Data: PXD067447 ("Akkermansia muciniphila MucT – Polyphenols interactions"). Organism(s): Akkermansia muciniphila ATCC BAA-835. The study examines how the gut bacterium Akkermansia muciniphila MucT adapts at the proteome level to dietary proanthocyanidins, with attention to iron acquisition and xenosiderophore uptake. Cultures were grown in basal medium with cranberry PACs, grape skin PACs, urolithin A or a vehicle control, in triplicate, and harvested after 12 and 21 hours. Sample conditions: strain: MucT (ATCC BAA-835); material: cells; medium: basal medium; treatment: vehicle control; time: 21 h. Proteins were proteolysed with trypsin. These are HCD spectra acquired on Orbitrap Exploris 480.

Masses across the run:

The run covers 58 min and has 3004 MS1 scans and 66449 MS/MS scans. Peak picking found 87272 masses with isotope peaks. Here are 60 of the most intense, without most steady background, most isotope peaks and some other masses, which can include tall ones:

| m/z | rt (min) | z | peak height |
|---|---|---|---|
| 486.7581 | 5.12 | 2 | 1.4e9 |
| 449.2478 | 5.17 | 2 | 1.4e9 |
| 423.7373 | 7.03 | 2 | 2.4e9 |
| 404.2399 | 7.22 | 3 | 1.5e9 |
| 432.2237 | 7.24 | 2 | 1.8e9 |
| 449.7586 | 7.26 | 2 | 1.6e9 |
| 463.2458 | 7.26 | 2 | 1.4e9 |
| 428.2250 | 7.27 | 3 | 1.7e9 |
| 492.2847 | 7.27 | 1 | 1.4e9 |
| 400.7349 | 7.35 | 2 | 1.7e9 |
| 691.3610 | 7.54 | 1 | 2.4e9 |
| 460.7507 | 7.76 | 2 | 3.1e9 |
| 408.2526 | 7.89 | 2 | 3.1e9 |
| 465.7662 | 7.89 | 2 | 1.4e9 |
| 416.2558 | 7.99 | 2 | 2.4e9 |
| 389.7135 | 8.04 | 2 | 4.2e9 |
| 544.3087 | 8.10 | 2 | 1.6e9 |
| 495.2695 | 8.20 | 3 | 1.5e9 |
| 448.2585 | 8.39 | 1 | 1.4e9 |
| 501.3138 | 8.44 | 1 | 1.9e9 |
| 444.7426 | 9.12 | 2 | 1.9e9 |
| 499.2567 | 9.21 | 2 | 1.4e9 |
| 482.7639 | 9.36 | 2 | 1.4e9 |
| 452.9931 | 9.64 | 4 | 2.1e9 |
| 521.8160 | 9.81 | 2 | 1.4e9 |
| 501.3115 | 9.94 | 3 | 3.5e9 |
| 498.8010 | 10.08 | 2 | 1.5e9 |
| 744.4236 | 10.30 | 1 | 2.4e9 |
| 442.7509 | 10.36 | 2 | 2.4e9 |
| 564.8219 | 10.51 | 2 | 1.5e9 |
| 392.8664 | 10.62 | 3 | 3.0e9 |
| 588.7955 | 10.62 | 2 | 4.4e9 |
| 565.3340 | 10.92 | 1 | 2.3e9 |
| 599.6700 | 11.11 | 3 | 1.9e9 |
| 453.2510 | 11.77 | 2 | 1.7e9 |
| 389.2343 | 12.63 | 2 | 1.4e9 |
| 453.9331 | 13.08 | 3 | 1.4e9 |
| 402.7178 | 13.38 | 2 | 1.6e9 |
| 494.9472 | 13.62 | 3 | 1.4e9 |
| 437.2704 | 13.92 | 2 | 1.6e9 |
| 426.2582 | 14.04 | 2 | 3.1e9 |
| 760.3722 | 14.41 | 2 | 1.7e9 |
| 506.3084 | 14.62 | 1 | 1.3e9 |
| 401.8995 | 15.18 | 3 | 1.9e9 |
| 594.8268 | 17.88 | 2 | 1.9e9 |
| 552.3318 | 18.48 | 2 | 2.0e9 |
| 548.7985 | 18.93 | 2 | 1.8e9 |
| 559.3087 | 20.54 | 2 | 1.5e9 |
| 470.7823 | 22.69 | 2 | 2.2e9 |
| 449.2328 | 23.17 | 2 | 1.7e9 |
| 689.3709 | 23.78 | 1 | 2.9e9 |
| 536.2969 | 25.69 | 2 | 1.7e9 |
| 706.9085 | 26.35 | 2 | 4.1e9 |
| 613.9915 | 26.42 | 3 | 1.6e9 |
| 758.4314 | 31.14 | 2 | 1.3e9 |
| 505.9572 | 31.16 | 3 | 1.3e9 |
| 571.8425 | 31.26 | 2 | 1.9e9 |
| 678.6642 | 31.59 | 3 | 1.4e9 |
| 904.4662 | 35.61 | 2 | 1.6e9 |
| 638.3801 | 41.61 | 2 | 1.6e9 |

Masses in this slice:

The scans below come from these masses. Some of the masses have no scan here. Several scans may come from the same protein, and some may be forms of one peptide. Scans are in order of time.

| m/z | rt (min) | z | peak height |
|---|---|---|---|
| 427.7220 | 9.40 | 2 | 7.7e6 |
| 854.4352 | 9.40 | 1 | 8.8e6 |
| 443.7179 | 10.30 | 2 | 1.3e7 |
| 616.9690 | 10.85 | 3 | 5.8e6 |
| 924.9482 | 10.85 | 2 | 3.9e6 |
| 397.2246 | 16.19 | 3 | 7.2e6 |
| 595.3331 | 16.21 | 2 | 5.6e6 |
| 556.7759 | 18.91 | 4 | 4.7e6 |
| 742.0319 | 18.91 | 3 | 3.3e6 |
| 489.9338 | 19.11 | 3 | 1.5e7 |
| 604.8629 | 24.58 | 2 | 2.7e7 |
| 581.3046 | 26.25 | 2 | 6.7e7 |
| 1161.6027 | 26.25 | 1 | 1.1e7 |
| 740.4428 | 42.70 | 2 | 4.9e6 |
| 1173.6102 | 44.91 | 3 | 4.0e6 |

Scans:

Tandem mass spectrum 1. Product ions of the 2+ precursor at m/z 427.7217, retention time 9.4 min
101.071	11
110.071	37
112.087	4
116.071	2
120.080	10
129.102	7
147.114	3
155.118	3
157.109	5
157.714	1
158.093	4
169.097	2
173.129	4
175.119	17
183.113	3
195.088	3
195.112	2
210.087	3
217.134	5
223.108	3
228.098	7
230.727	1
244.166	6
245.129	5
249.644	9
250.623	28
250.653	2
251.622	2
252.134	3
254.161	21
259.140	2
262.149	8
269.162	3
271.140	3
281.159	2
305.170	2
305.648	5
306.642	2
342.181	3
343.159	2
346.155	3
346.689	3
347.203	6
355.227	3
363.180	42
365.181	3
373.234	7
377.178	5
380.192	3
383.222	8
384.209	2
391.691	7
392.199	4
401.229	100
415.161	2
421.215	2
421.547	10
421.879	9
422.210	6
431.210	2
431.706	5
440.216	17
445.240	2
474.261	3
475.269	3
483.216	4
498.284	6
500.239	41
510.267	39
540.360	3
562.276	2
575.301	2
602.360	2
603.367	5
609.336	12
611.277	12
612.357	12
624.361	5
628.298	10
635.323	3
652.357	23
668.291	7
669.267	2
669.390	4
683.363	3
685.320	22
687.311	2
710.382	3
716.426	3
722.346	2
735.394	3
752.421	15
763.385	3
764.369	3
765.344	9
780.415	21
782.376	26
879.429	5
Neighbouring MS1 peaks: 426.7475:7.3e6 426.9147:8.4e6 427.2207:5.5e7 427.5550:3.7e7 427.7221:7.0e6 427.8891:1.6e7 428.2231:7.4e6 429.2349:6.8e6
Top candidate: GSTVYATR (probable, 90%)
Protein: Membrane protein insertase YidC (yidC, B2URJ4)
Peaks accounted for:
R-NH3 immonium	112.09
y1-H2O+	157.11
y1-NH3+	158.09
y1+	175.12
b3-H2O+	228.10
y2-NH3+	259.14
y5++	305.17
y6-H2O++	346.69
y3+	347.20
y4+	510.27
y5+	609.34
y6+	710.38
Another precursor seems to contribute: RPFPPGQHGMR/3 at m/z 427.22, with b2+ 254.16, y3+ 363.18, b3+ 401.23, b4+ 498.28, y4+ 500.24, y5+ 628.30, b6+ 652.36, y6+ 685.32, b7+ 780.42, y7+ 782.38, y8+ 879.43

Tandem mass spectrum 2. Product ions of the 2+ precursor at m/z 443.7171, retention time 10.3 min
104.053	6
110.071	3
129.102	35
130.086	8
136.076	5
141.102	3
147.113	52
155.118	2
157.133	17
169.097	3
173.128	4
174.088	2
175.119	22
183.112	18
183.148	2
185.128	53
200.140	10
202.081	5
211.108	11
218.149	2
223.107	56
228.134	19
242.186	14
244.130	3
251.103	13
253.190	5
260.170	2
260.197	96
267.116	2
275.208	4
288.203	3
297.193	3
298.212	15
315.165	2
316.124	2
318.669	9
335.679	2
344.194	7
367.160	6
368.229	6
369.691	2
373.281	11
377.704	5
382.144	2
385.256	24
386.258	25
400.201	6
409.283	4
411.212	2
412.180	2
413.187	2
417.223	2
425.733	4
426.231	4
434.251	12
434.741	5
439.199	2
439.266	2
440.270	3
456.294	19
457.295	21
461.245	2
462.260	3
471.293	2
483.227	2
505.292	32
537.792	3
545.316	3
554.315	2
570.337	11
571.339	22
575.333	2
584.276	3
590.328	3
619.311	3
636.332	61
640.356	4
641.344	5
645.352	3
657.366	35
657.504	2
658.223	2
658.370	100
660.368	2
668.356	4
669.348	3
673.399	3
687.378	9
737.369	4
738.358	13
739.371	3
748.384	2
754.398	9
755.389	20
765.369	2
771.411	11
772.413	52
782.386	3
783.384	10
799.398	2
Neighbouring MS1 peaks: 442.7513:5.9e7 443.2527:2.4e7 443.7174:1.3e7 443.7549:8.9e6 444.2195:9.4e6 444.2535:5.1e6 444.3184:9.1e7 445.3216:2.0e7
Top candidate: SYMAMKR (confident, 99%)
Protein: Membrane protein insertase YidC (yidC, B2URJ4)
Peaks accounted for:
M immonium	104.05
Y immonium	136.08
y1+	175.12
a2+	223.11
b2+	251.10
y5++	318.67
b3+	382.14
y6++	400.20
y3+	434.25
y4+	505.29
y5-NH3+	619.31
y5+	636.33
y6+	799.40
Another precursor seems to contribute: LNSNAPIR/2 at m/z 442.75, with b2+ 228.13, y2+ 288.20, b3+ 315.17, y3+ 385.26, y4+ 456.29, y5+ 570.34, y6+ 657.37, y7+ 771.41

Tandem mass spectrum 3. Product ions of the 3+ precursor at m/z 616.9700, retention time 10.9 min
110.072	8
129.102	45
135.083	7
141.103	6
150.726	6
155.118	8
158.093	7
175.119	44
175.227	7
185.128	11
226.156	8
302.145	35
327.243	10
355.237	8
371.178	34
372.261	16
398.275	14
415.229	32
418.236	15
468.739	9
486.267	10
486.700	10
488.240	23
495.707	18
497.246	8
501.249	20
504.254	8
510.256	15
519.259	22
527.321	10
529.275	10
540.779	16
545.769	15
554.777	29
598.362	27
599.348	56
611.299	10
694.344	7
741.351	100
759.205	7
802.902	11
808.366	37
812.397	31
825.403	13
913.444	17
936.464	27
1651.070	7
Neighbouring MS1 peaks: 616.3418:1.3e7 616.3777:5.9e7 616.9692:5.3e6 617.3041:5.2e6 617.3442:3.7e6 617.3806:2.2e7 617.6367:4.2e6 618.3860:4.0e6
Top candidate: LMREYDKTAPDRQPE (probable, 90%)
Protein: Sulfatase (Amuc_1182, B2URC2)
Peaks accounted for:
y6++	371.18
b7++	468.74
internal PDRQ	497.25
b8-H2O++	510.26
b8++	519.26
y4+	529.28
b9-H2O++	545.77
b9++	554.78
prec-NH3+++	611.30
y6+	741.35
b13++	802.90
b6+	808.37
y7+	812.40
y8+	913.44
b7+	936.46

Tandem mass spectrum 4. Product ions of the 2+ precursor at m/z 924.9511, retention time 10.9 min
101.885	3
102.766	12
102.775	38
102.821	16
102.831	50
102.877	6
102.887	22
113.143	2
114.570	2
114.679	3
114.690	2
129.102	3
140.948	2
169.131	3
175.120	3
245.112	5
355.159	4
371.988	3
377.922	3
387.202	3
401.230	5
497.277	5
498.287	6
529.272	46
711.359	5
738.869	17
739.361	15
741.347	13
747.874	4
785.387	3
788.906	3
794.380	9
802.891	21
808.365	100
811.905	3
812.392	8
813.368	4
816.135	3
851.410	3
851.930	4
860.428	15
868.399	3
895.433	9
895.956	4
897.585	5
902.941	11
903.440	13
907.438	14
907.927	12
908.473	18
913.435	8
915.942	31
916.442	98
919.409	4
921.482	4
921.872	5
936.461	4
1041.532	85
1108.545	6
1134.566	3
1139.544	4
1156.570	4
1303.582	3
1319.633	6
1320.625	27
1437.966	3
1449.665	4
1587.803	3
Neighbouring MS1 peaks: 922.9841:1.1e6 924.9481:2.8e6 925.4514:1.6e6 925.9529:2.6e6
The same neutral mass as scan 3, at another charge and at about the same time. The peaks in common include scan 3's b6+, b7+, b13++, y4+, y6+, y7+ and y8+.
Top candidate: LMREYDKTAPDRQPE (confident, 99%)
Protein: Sulfatase (Amuc_1182, B2URC2)
Peaks accounted for:
y2+	245.11
y3-H2O+	355.16
b3+	401.23
y4+	529.27
b12++	738.87
y6+	741.35
y7-H2O+	794.38
b13++	802.89
b6+	808.37
y7+	812.39
b14++	851.41
y14++	868.40
y8-H2O+	895.43
y8+	913.44
prec-H2O++	915.94
prec-NH3++	916.44
b7+	936.46
y9+	1041.53
b9+	1108.55
y10-NH3+	1139.54
y10+	1156.57
b11-NH3+	1303.58
y11+	1319.63
b11+	1320.63

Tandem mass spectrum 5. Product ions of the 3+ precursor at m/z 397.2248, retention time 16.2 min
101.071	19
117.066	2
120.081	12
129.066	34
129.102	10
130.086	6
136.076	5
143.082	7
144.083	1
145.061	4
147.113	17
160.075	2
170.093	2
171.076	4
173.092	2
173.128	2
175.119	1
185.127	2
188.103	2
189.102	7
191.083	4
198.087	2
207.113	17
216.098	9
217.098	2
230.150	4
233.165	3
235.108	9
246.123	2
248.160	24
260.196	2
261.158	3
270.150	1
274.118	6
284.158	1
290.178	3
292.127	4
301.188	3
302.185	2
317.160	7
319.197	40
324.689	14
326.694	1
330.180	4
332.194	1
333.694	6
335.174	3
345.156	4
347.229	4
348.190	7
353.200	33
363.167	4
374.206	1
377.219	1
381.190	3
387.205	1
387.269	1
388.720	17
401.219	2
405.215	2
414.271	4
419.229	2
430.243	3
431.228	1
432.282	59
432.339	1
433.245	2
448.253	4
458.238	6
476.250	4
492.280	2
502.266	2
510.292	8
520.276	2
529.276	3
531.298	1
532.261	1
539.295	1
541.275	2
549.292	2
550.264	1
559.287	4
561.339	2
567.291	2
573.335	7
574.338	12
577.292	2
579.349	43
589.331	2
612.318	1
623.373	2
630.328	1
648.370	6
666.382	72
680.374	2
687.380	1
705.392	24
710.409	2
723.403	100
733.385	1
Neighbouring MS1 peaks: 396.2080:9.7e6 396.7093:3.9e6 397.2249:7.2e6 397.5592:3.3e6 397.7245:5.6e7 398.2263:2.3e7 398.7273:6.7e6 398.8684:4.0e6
Top candidate: KHDVSLYSLK (probable, 90%)
Protein: Glycosyl transferase group 1 (Amuc_2084, B2UPC2)
Peaks accounted for:
y1-H2O+	129.10
y1-NH3+	130.09
Y immonium	136.08
y1+	147.11
y2+	260.20
y3+	347.23
b3+	381.19
y4-H2O+	492.28
y4+	510.29
a5+	539.30
b5-NH3+	550.26
b5+	567.29
y5+	623.37
b6+	680.37
y6+	710.41
Another precursor seems to contribute: AGSFLATK/2 at m/z 397.72, with b2+ 129.07, b3+ 216.10, y2+ 248.16, y3+ 319.20, b4+ 363.17, y4+ 432.28, b5+ 476.25, y5+ 579.35, y6+ 666.38, y7+ 723.40

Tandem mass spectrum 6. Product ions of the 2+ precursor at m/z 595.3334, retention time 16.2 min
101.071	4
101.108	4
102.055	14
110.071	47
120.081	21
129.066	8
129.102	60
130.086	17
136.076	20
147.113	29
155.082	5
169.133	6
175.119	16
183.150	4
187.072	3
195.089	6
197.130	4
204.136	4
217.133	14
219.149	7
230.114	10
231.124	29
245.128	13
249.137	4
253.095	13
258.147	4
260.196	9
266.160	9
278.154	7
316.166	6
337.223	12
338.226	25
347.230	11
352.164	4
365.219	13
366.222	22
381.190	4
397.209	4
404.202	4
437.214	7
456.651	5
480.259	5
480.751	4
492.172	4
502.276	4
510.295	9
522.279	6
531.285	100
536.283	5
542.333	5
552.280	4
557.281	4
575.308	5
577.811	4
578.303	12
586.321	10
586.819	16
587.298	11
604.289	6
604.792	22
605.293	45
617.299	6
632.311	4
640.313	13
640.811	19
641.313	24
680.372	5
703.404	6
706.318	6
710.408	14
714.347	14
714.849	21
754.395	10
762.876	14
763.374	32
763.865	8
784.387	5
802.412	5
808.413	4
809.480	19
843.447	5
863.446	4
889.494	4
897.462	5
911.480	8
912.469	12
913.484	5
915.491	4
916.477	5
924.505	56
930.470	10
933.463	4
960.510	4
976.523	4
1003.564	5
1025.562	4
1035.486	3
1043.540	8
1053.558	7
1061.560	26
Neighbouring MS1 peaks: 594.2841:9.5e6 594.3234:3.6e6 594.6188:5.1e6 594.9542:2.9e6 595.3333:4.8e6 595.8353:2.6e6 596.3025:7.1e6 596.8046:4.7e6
The same neutral mass as scan 5, at another charge and at about the same time. The peaks in common include that scan's b3+, b6+, y1+, y2+, y3+, y4+ and y6+.
Top candidate: KHDVSLYSLK (confident, 99%)
Protein: Glycosyl transferase group 1 (Amuc_2084, B2UPC2)
Peaks accounted for:
a1+	101.11
H immonium	110.07
y1-H2O+	129.10
y1-NH3+	130.09
Y immonium	136.08
y1+	147.11
b2-NH3+	249.14
y2+	260.20
b2+	266.16
y3+	347.23
internal HDV	352.16
b3+	381.19
b4+	480.26
y4+	510.30
b9++	522.28
y9++	531.29
prec-H2O++	586.32
prec-NH3++	586.82
b6+	680.37
y6+	710.41
y7+	809.48
b7+	843.45
b8-H2O+	912.47
y8+	924.51
b8+	930.47
b9+	1043.54
y9+	1061.56
Another precursor seems to contribute: HGLEPDGPLAGK/2 at m/z 595.81, with b2+ 195.09, y2+ 204.14, b4+ 437.21, y6+ 542.33, b7+ 706.32, y11+ 1053.56

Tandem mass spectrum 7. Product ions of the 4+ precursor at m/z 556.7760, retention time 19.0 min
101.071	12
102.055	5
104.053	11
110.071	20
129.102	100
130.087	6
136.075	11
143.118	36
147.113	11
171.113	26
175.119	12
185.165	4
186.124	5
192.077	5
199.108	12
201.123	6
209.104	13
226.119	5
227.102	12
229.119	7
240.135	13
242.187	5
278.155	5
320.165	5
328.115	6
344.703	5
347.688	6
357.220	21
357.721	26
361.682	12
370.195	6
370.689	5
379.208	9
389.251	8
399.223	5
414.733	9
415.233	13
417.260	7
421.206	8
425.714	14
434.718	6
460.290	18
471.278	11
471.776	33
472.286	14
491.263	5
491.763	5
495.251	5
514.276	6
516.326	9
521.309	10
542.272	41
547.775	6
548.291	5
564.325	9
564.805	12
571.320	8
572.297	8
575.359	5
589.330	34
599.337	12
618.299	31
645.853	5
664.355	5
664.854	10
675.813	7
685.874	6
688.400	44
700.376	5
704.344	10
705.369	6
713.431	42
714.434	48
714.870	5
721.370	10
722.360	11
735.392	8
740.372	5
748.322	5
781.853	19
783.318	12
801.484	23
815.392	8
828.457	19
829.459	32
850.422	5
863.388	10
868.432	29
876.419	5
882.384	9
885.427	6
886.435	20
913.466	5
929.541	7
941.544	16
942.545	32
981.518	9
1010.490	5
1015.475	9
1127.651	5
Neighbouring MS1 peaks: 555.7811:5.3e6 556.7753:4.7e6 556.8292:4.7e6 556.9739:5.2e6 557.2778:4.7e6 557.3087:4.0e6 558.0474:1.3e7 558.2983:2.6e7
Top candidate: LKEKYPDDPQKVNMEMMK (probable, 90%)
Protein: Membrane protein insertase YidC (yidC, B2URJ4)
Peaks accounted for:
Q immonium	101.07
E immonium	102.06
M immonium	104.05
y1-H2O+	129.10
y1-NH3+	130.09
Y immonium	136.08
y1+	147.11
b2+	242.19
y2+	278.16
b8++	495.25
y10++	618.30
y11++	675.81
y17+++	704.34
y13++	781.85
y6+	783.32
y14++	863.39
y7+	882.38
y8+	1010.49
Another precursor seems to contribute: AHGLYPTQIVEAGKGK/3 at m/z 556.97, with b2+ 209.10, b4+ 379.21, y4+ 389.25, y5+ 460.29, b5+ 542.27, y6+ 589.33, y7+ 688.40, b7+ 740.37, y8+ 801.48, b8+ 868.43, y9+ 929.54, b9+ 981.52

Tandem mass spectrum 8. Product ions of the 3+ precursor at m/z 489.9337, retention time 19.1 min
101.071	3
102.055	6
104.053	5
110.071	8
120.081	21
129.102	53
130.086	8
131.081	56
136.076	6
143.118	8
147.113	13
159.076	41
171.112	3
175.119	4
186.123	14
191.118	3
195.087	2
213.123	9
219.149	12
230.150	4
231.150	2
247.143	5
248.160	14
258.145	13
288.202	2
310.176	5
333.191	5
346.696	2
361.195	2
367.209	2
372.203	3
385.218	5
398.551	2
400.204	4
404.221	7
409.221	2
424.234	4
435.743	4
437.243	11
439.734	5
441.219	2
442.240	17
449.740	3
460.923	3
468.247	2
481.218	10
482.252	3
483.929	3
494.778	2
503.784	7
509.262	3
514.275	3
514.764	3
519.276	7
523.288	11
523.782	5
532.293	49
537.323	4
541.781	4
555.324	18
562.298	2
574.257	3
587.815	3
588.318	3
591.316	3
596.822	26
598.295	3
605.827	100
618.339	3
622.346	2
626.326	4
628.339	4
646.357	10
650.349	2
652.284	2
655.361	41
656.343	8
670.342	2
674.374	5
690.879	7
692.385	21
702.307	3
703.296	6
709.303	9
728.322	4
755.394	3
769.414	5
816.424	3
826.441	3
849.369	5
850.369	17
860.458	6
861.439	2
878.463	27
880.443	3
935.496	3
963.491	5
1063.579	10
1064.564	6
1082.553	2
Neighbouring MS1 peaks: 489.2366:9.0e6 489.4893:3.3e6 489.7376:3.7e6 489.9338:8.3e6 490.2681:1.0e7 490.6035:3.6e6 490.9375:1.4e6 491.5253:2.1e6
Top candidate: SAVFGKWHLGHTK (confident, 99%)
Protein: Sulfatase (Amuc_1182, B2URC2)
Peaks accounted for:
H immonium	110.07
F immonium	120.08
y1-H2O+	129.10
y1-NH3+	130.09
a2+	131.08
internal AV-CO	143.12
y1+	147.11
b2+	159.08
internal AV	171.11
internal GK	186.12
internal GH	195.09
internal VF-CO	219.15
a3+	230.15
internal VF	247.14
y2+	248.16
b3+	258.15
internal FGK	333.19
y6++	346.70
y3-H2O+	367.21
internal GKW	372.20
y3+	385.22
y10+++	404.22
internal LGHT	409.22
y4-H2O+	424.23
y11+++	437.24
y7++	439.73
y4+	442.24
y12+++	460.92
prec-H2O+++	483.93
y8-H2O++	494.78
y8++	503.78
internal GKWH	509.26
y9-H2O++	523.29
y9-NH3++	523.78
y9++	532.29
y5+	555.32
y10-H2O++	596.82
y10++	605.83
y11-H2O++	646.36
y11++	655.36
y6-H2O+	674.37
y12++	690.88
y6+	692.39
y7-H2O+	860.46
y7-NH3+	861.44
y7+	878.46
y9+	1063.58

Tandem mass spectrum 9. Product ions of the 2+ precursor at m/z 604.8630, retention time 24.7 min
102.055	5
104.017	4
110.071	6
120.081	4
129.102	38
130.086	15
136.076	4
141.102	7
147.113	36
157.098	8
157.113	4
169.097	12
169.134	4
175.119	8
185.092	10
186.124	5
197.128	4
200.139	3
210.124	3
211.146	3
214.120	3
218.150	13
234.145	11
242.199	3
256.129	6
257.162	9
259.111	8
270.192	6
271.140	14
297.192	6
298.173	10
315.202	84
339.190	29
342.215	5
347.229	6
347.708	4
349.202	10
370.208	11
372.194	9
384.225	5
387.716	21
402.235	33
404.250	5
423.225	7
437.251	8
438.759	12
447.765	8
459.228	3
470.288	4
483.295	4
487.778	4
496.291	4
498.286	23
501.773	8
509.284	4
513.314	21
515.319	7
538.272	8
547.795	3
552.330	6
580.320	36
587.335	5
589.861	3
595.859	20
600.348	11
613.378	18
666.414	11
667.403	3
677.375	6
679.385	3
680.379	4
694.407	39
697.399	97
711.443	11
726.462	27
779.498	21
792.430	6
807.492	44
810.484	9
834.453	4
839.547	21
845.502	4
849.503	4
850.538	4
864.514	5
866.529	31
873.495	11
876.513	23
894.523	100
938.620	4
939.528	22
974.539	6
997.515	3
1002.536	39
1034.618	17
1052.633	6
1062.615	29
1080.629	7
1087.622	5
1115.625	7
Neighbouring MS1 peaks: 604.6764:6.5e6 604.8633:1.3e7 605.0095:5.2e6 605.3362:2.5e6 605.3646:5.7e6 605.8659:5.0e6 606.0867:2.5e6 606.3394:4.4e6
Top candidate: RLPMPVLSPAK (confident, 99%)
Protein: Membrane protein insertase YidC (yidC, B2URJ4)
Peaks accounted for:
y1-H2O+	129.10
y1-NH3+	130.09
y1+	147.11
internal SP-CO	157.10
internal PV-CO	169.13
internal SP	185.09
internal PV	197.13
y2-H2O+	200.14
internal LP	211.15
y2+	218.15
a2+	242.20
internal SPA	256.13
b2+	270.19
y3-H2O+	297.19
b5++	298.17
y3+	315.20
b6-NH3++	339.19
b6++	347.71
y4-H2O+	384.23
y4+	402.24
b7++	404.25
b8-H2O++	438.76
b8++	447.77
a4+	470.29
b9-NH3++	487.78
b9++	496.29
b4+	498.29
y5+	515.32
prec-H2O++	595.86
a6+	666.41
b6-NH3+	677.38
b6+	694.41
y7+	711.44
a7+	779.50
b7+	807.49
a8+	866.53
b8-H2O+	876.51
b8+	894.52
y9+	939.53
a10+	1034.62
b10+	1062.62
Another precursor seems to contribute: APRPSAPPVELPSPAVAR/3 at m/z 604.68, with b2+ 169.10, y1+ 175.12, b5+ 509.28, y5+ 513.31, b6+ 580.32, y6+ 600.35, y7+ 697.40, y8+ 810.48, b9+ 873.50, b10+ 1002.54, b11+ 1115.63

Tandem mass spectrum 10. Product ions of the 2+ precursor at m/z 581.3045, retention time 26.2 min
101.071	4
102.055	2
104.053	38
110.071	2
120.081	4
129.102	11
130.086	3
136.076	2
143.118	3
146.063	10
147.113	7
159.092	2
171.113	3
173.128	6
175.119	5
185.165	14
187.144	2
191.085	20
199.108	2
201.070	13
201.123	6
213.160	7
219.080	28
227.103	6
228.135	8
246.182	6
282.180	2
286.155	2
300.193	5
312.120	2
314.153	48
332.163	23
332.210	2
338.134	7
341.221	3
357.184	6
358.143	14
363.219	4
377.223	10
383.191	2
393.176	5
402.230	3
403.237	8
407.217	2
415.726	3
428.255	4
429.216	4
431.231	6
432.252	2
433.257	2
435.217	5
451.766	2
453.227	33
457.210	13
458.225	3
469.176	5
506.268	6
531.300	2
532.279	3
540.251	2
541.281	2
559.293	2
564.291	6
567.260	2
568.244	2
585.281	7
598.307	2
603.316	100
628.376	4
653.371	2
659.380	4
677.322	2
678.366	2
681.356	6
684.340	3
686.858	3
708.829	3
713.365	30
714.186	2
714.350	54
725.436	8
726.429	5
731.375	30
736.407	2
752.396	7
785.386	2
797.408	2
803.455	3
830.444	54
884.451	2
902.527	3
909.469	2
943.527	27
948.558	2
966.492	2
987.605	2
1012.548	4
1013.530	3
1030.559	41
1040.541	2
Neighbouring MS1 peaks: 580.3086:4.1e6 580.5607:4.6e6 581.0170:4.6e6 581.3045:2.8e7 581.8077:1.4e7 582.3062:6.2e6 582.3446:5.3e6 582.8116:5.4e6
Top candidate: MSLVQPEMVK (confident, 99%)
Protein: Membrane protein insertase YidC (yidC, B2URJ4)
Peaks accounted for:
Q immonium	101.07
E immonium	102.06
M immonium	104.05
y1-H2O+	129.10
y1-NH3+	130.09
y1+	147.11
internal SL-CO	173.13
internal LV-CO	185.17
a2+	191.09
internal PE-CO	199.11
b2-H2O+	201.07
internal SL	201.12
internal LV	213.16
b2+	219.08
internal PE	227.10
internal VQ	228.14
y2+	246.18
internal SLV-H2O	282.18
internal SLV	300.19
b3-H2O+	314.15
b3+	332.16
internal LVQ	341.22
y6-H2O++	357.18
internal PEM	358.14
y3+	377.22
a4+	403.24
y7++	415.73
b4+	431.23
internal PEMV	457.21
y4+	506.27
a5+	531.30
b5-H2O+	541.28
b5+	559.29
y5+	603.32
y6-H2O+	713.37
y6-NH3+	714.35
y6+	731.38
b7+	785.39
y7+	830.44
y8+	943.53
y9-H2O+	1012.55
y9-NH3+	1013.53
y9+	1030.56

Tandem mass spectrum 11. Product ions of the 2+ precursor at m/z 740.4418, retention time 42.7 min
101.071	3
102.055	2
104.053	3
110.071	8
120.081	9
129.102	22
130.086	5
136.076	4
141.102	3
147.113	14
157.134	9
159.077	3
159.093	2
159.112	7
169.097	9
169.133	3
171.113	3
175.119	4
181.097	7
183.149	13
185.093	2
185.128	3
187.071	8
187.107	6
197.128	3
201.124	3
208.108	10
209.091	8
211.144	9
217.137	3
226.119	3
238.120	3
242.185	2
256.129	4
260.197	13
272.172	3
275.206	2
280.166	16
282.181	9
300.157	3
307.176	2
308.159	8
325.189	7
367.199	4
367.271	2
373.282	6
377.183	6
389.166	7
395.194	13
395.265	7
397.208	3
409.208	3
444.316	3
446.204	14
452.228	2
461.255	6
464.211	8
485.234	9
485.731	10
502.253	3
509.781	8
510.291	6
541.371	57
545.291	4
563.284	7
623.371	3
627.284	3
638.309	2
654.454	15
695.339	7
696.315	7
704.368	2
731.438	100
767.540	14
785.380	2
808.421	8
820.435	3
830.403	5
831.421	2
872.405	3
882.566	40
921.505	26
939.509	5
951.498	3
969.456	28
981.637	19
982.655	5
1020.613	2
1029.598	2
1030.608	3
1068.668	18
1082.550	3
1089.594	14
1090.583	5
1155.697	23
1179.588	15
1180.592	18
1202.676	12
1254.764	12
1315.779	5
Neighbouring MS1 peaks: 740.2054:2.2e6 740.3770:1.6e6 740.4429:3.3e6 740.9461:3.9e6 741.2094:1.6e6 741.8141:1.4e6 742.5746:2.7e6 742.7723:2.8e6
Top candidate: QPVSSVDLLPALLK (confident, 99%)
Protein: Sulfatase (Amuc_1182, B2URC2)
Peaks accounted for:
a1+	101.07
y1-H2O+	129.10
y1-NH3+	130.09
internal PA-CO	141.10
y1+	147.11
internal AL-CO	157.13
internal VS-CO	159.11
internal PA	169.10
internal PV-CO	169.13
internal LP-CO	183.15
internal AL	185.13
internal VS	187.11
internal PV	197.13
b2-H2O+	208.11
b2-NH3+	209.09
internal LP	211.14
b2+	226.12
y2-H2O+	242.19
y2+	260.20
internal LPA	282.18
b3-H2O+	307.18
b3-NH3+	308.16
b3+	325.19
y3+	373.28
internal SSVD	389.17
b4-NH3+	395.19
internal LLPA	395.27
y4+	444.32
y5+	541.37
y6+	654.45
b7-H2O+	695.34
b7-NH3+	696.32
prec-H2O++	731.44
y7+	767.54
b8-H2O+	808.42
y8+	882.57
b9-H2O+	921.51
b9+	939.51
y9+	981.64
y10+	1068.67
b11-H2O+	1089.59
b11-NH3+	1090.58
y11+	1155.70
b12-H2O+	1202.68
y12+	1254.76
Another precursor seems to contribute: GEIPLPSFWGGYR/2 at m/z 739.87, with y1+ 175.12, b2+ 187.07, b3+ 300.16, b4+ 397.21, y4+ 452.23, b5+ 510.29, y5+ 638.31, y7+ 872.41, y8+ 969.46, y10+ 1179.59

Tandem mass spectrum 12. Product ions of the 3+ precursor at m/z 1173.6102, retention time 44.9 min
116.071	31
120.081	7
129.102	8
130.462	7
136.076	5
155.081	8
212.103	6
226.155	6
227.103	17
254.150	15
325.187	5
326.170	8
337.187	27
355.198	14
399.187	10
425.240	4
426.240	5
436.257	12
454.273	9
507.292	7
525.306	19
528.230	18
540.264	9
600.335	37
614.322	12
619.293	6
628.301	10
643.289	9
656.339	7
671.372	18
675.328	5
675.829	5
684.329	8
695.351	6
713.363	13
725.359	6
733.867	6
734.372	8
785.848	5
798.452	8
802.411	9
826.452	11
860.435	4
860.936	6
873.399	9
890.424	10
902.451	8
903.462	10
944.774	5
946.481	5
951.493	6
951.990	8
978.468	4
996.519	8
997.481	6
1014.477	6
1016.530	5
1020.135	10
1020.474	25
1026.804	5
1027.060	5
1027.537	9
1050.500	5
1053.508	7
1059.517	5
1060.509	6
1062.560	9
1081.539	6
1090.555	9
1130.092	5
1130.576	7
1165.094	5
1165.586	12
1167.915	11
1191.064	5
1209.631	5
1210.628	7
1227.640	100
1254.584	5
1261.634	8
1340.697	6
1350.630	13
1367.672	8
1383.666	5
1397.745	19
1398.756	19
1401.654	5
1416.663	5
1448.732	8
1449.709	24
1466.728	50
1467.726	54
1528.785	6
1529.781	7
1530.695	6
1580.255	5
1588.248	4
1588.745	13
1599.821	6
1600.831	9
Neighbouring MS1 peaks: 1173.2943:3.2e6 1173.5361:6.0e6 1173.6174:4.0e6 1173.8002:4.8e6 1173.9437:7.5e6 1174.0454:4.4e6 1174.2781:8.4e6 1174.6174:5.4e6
Top candidate: QEFPLTHEGNTLVPGVTVAMGIPNLTMAPNEIK (probable, 90%)
Protein: Membrane protein insertase YidC (yidC, B2URJ4)
Peaks accounted for:
F immonium	120.08
y1-H2O+	129.10
internal VPG	254.15
internal IPN	325.19
internal PGVT	355.20
internal PGVTVA	525.31
y5+	600.34
y11++	614.32
y6+	671.37
b12-H2O++	675.33
b12-H2O++ M+1	675.83
b12++	684.33
b13-NH3++	725.36
b13++	733.87
b13++ M+1	734.37
y7+	802.41
b16++	860.44
b16++ M+1	860.94
b17-NH3++	902.45
y8+	903.46
b18-H2O++	951.49
b18-NH3++	951.99
b21-NH3++	1081.54
y10+	1130.58
prec-NH3+++	1167.92
y11-H2O+	1209.63
y11-H2O+ M+1	1210.63
y11+	1227.64
b11+	1254.58
b12-NH3+	1350.63
b12+	1367.67
y13+	1397.75
y13+ M+1	1398.76
b13-H2O+	1448.73
b13-NH3+	1449.71
b13+	1466.73
b13+ M+1	1467.73
y14+	1528.79
y14+ M+1	1529.78
y15+	1599.82
y15+ M+1	1600.83

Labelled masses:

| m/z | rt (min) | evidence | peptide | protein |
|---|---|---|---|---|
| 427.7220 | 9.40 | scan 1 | GSTVYATR | yidC |
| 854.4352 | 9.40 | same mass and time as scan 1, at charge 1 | GSTVYATR | yidC |
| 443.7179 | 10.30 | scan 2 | SYMAMKR | yidC |
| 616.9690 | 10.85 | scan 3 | LMREYDKTAPDRQPE | Sulfatase (B2URC2) |
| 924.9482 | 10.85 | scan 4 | LMREYDKTAPDRQPE | Sulfatase (B2URC2) |
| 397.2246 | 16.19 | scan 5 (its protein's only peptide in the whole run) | KHDVSLYSLK | Glycosyl transferase group 1 (B2UPC2) (rests on one peptide) |
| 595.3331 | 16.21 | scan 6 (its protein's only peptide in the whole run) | KHDVSLYSLK | Glycosyl transferase group 1 (B2UPC2) (rests on one peptide) |
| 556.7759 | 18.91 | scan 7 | LKEKYPDDPQKVNMEMMK | yidC |
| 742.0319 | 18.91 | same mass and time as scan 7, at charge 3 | LKEKYPDDPQKVNMEMMK | yidC |
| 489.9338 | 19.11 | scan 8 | SAVFGKWHLGHTK | Sulfatase (B2URC2) |
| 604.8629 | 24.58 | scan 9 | RLPMPVLSPAK | yidC |
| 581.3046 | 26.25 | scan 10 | MSLVQPEMVK | yidC |
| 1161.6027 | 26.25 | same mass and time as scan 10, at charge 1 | MSLVQPEMVK | yidC |
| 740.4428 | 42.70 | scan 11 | QPVSSVDLLPALLK | Sulfatase (B2URC2) |
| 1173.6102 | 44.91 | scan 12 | QEFPLTHEGNTLVPGVTVAMGIPNLTMAPNEIK | yidC |

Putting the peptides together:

- Scans 1, 2, 7, 9, 10 and 12: 6 peptides of Membrane protein insertase YidC (yidC, B2URJ4). These scans cover residues 299-339, 417-451 and 581-591 of its 628 residues.
- Scans 3, 4, 8 and 11: 3 peptides of Sulfatase (Amuc_1182, B2URC2). These scans cover residues 131-143, 331-344 and 451-465 of its 465 residues.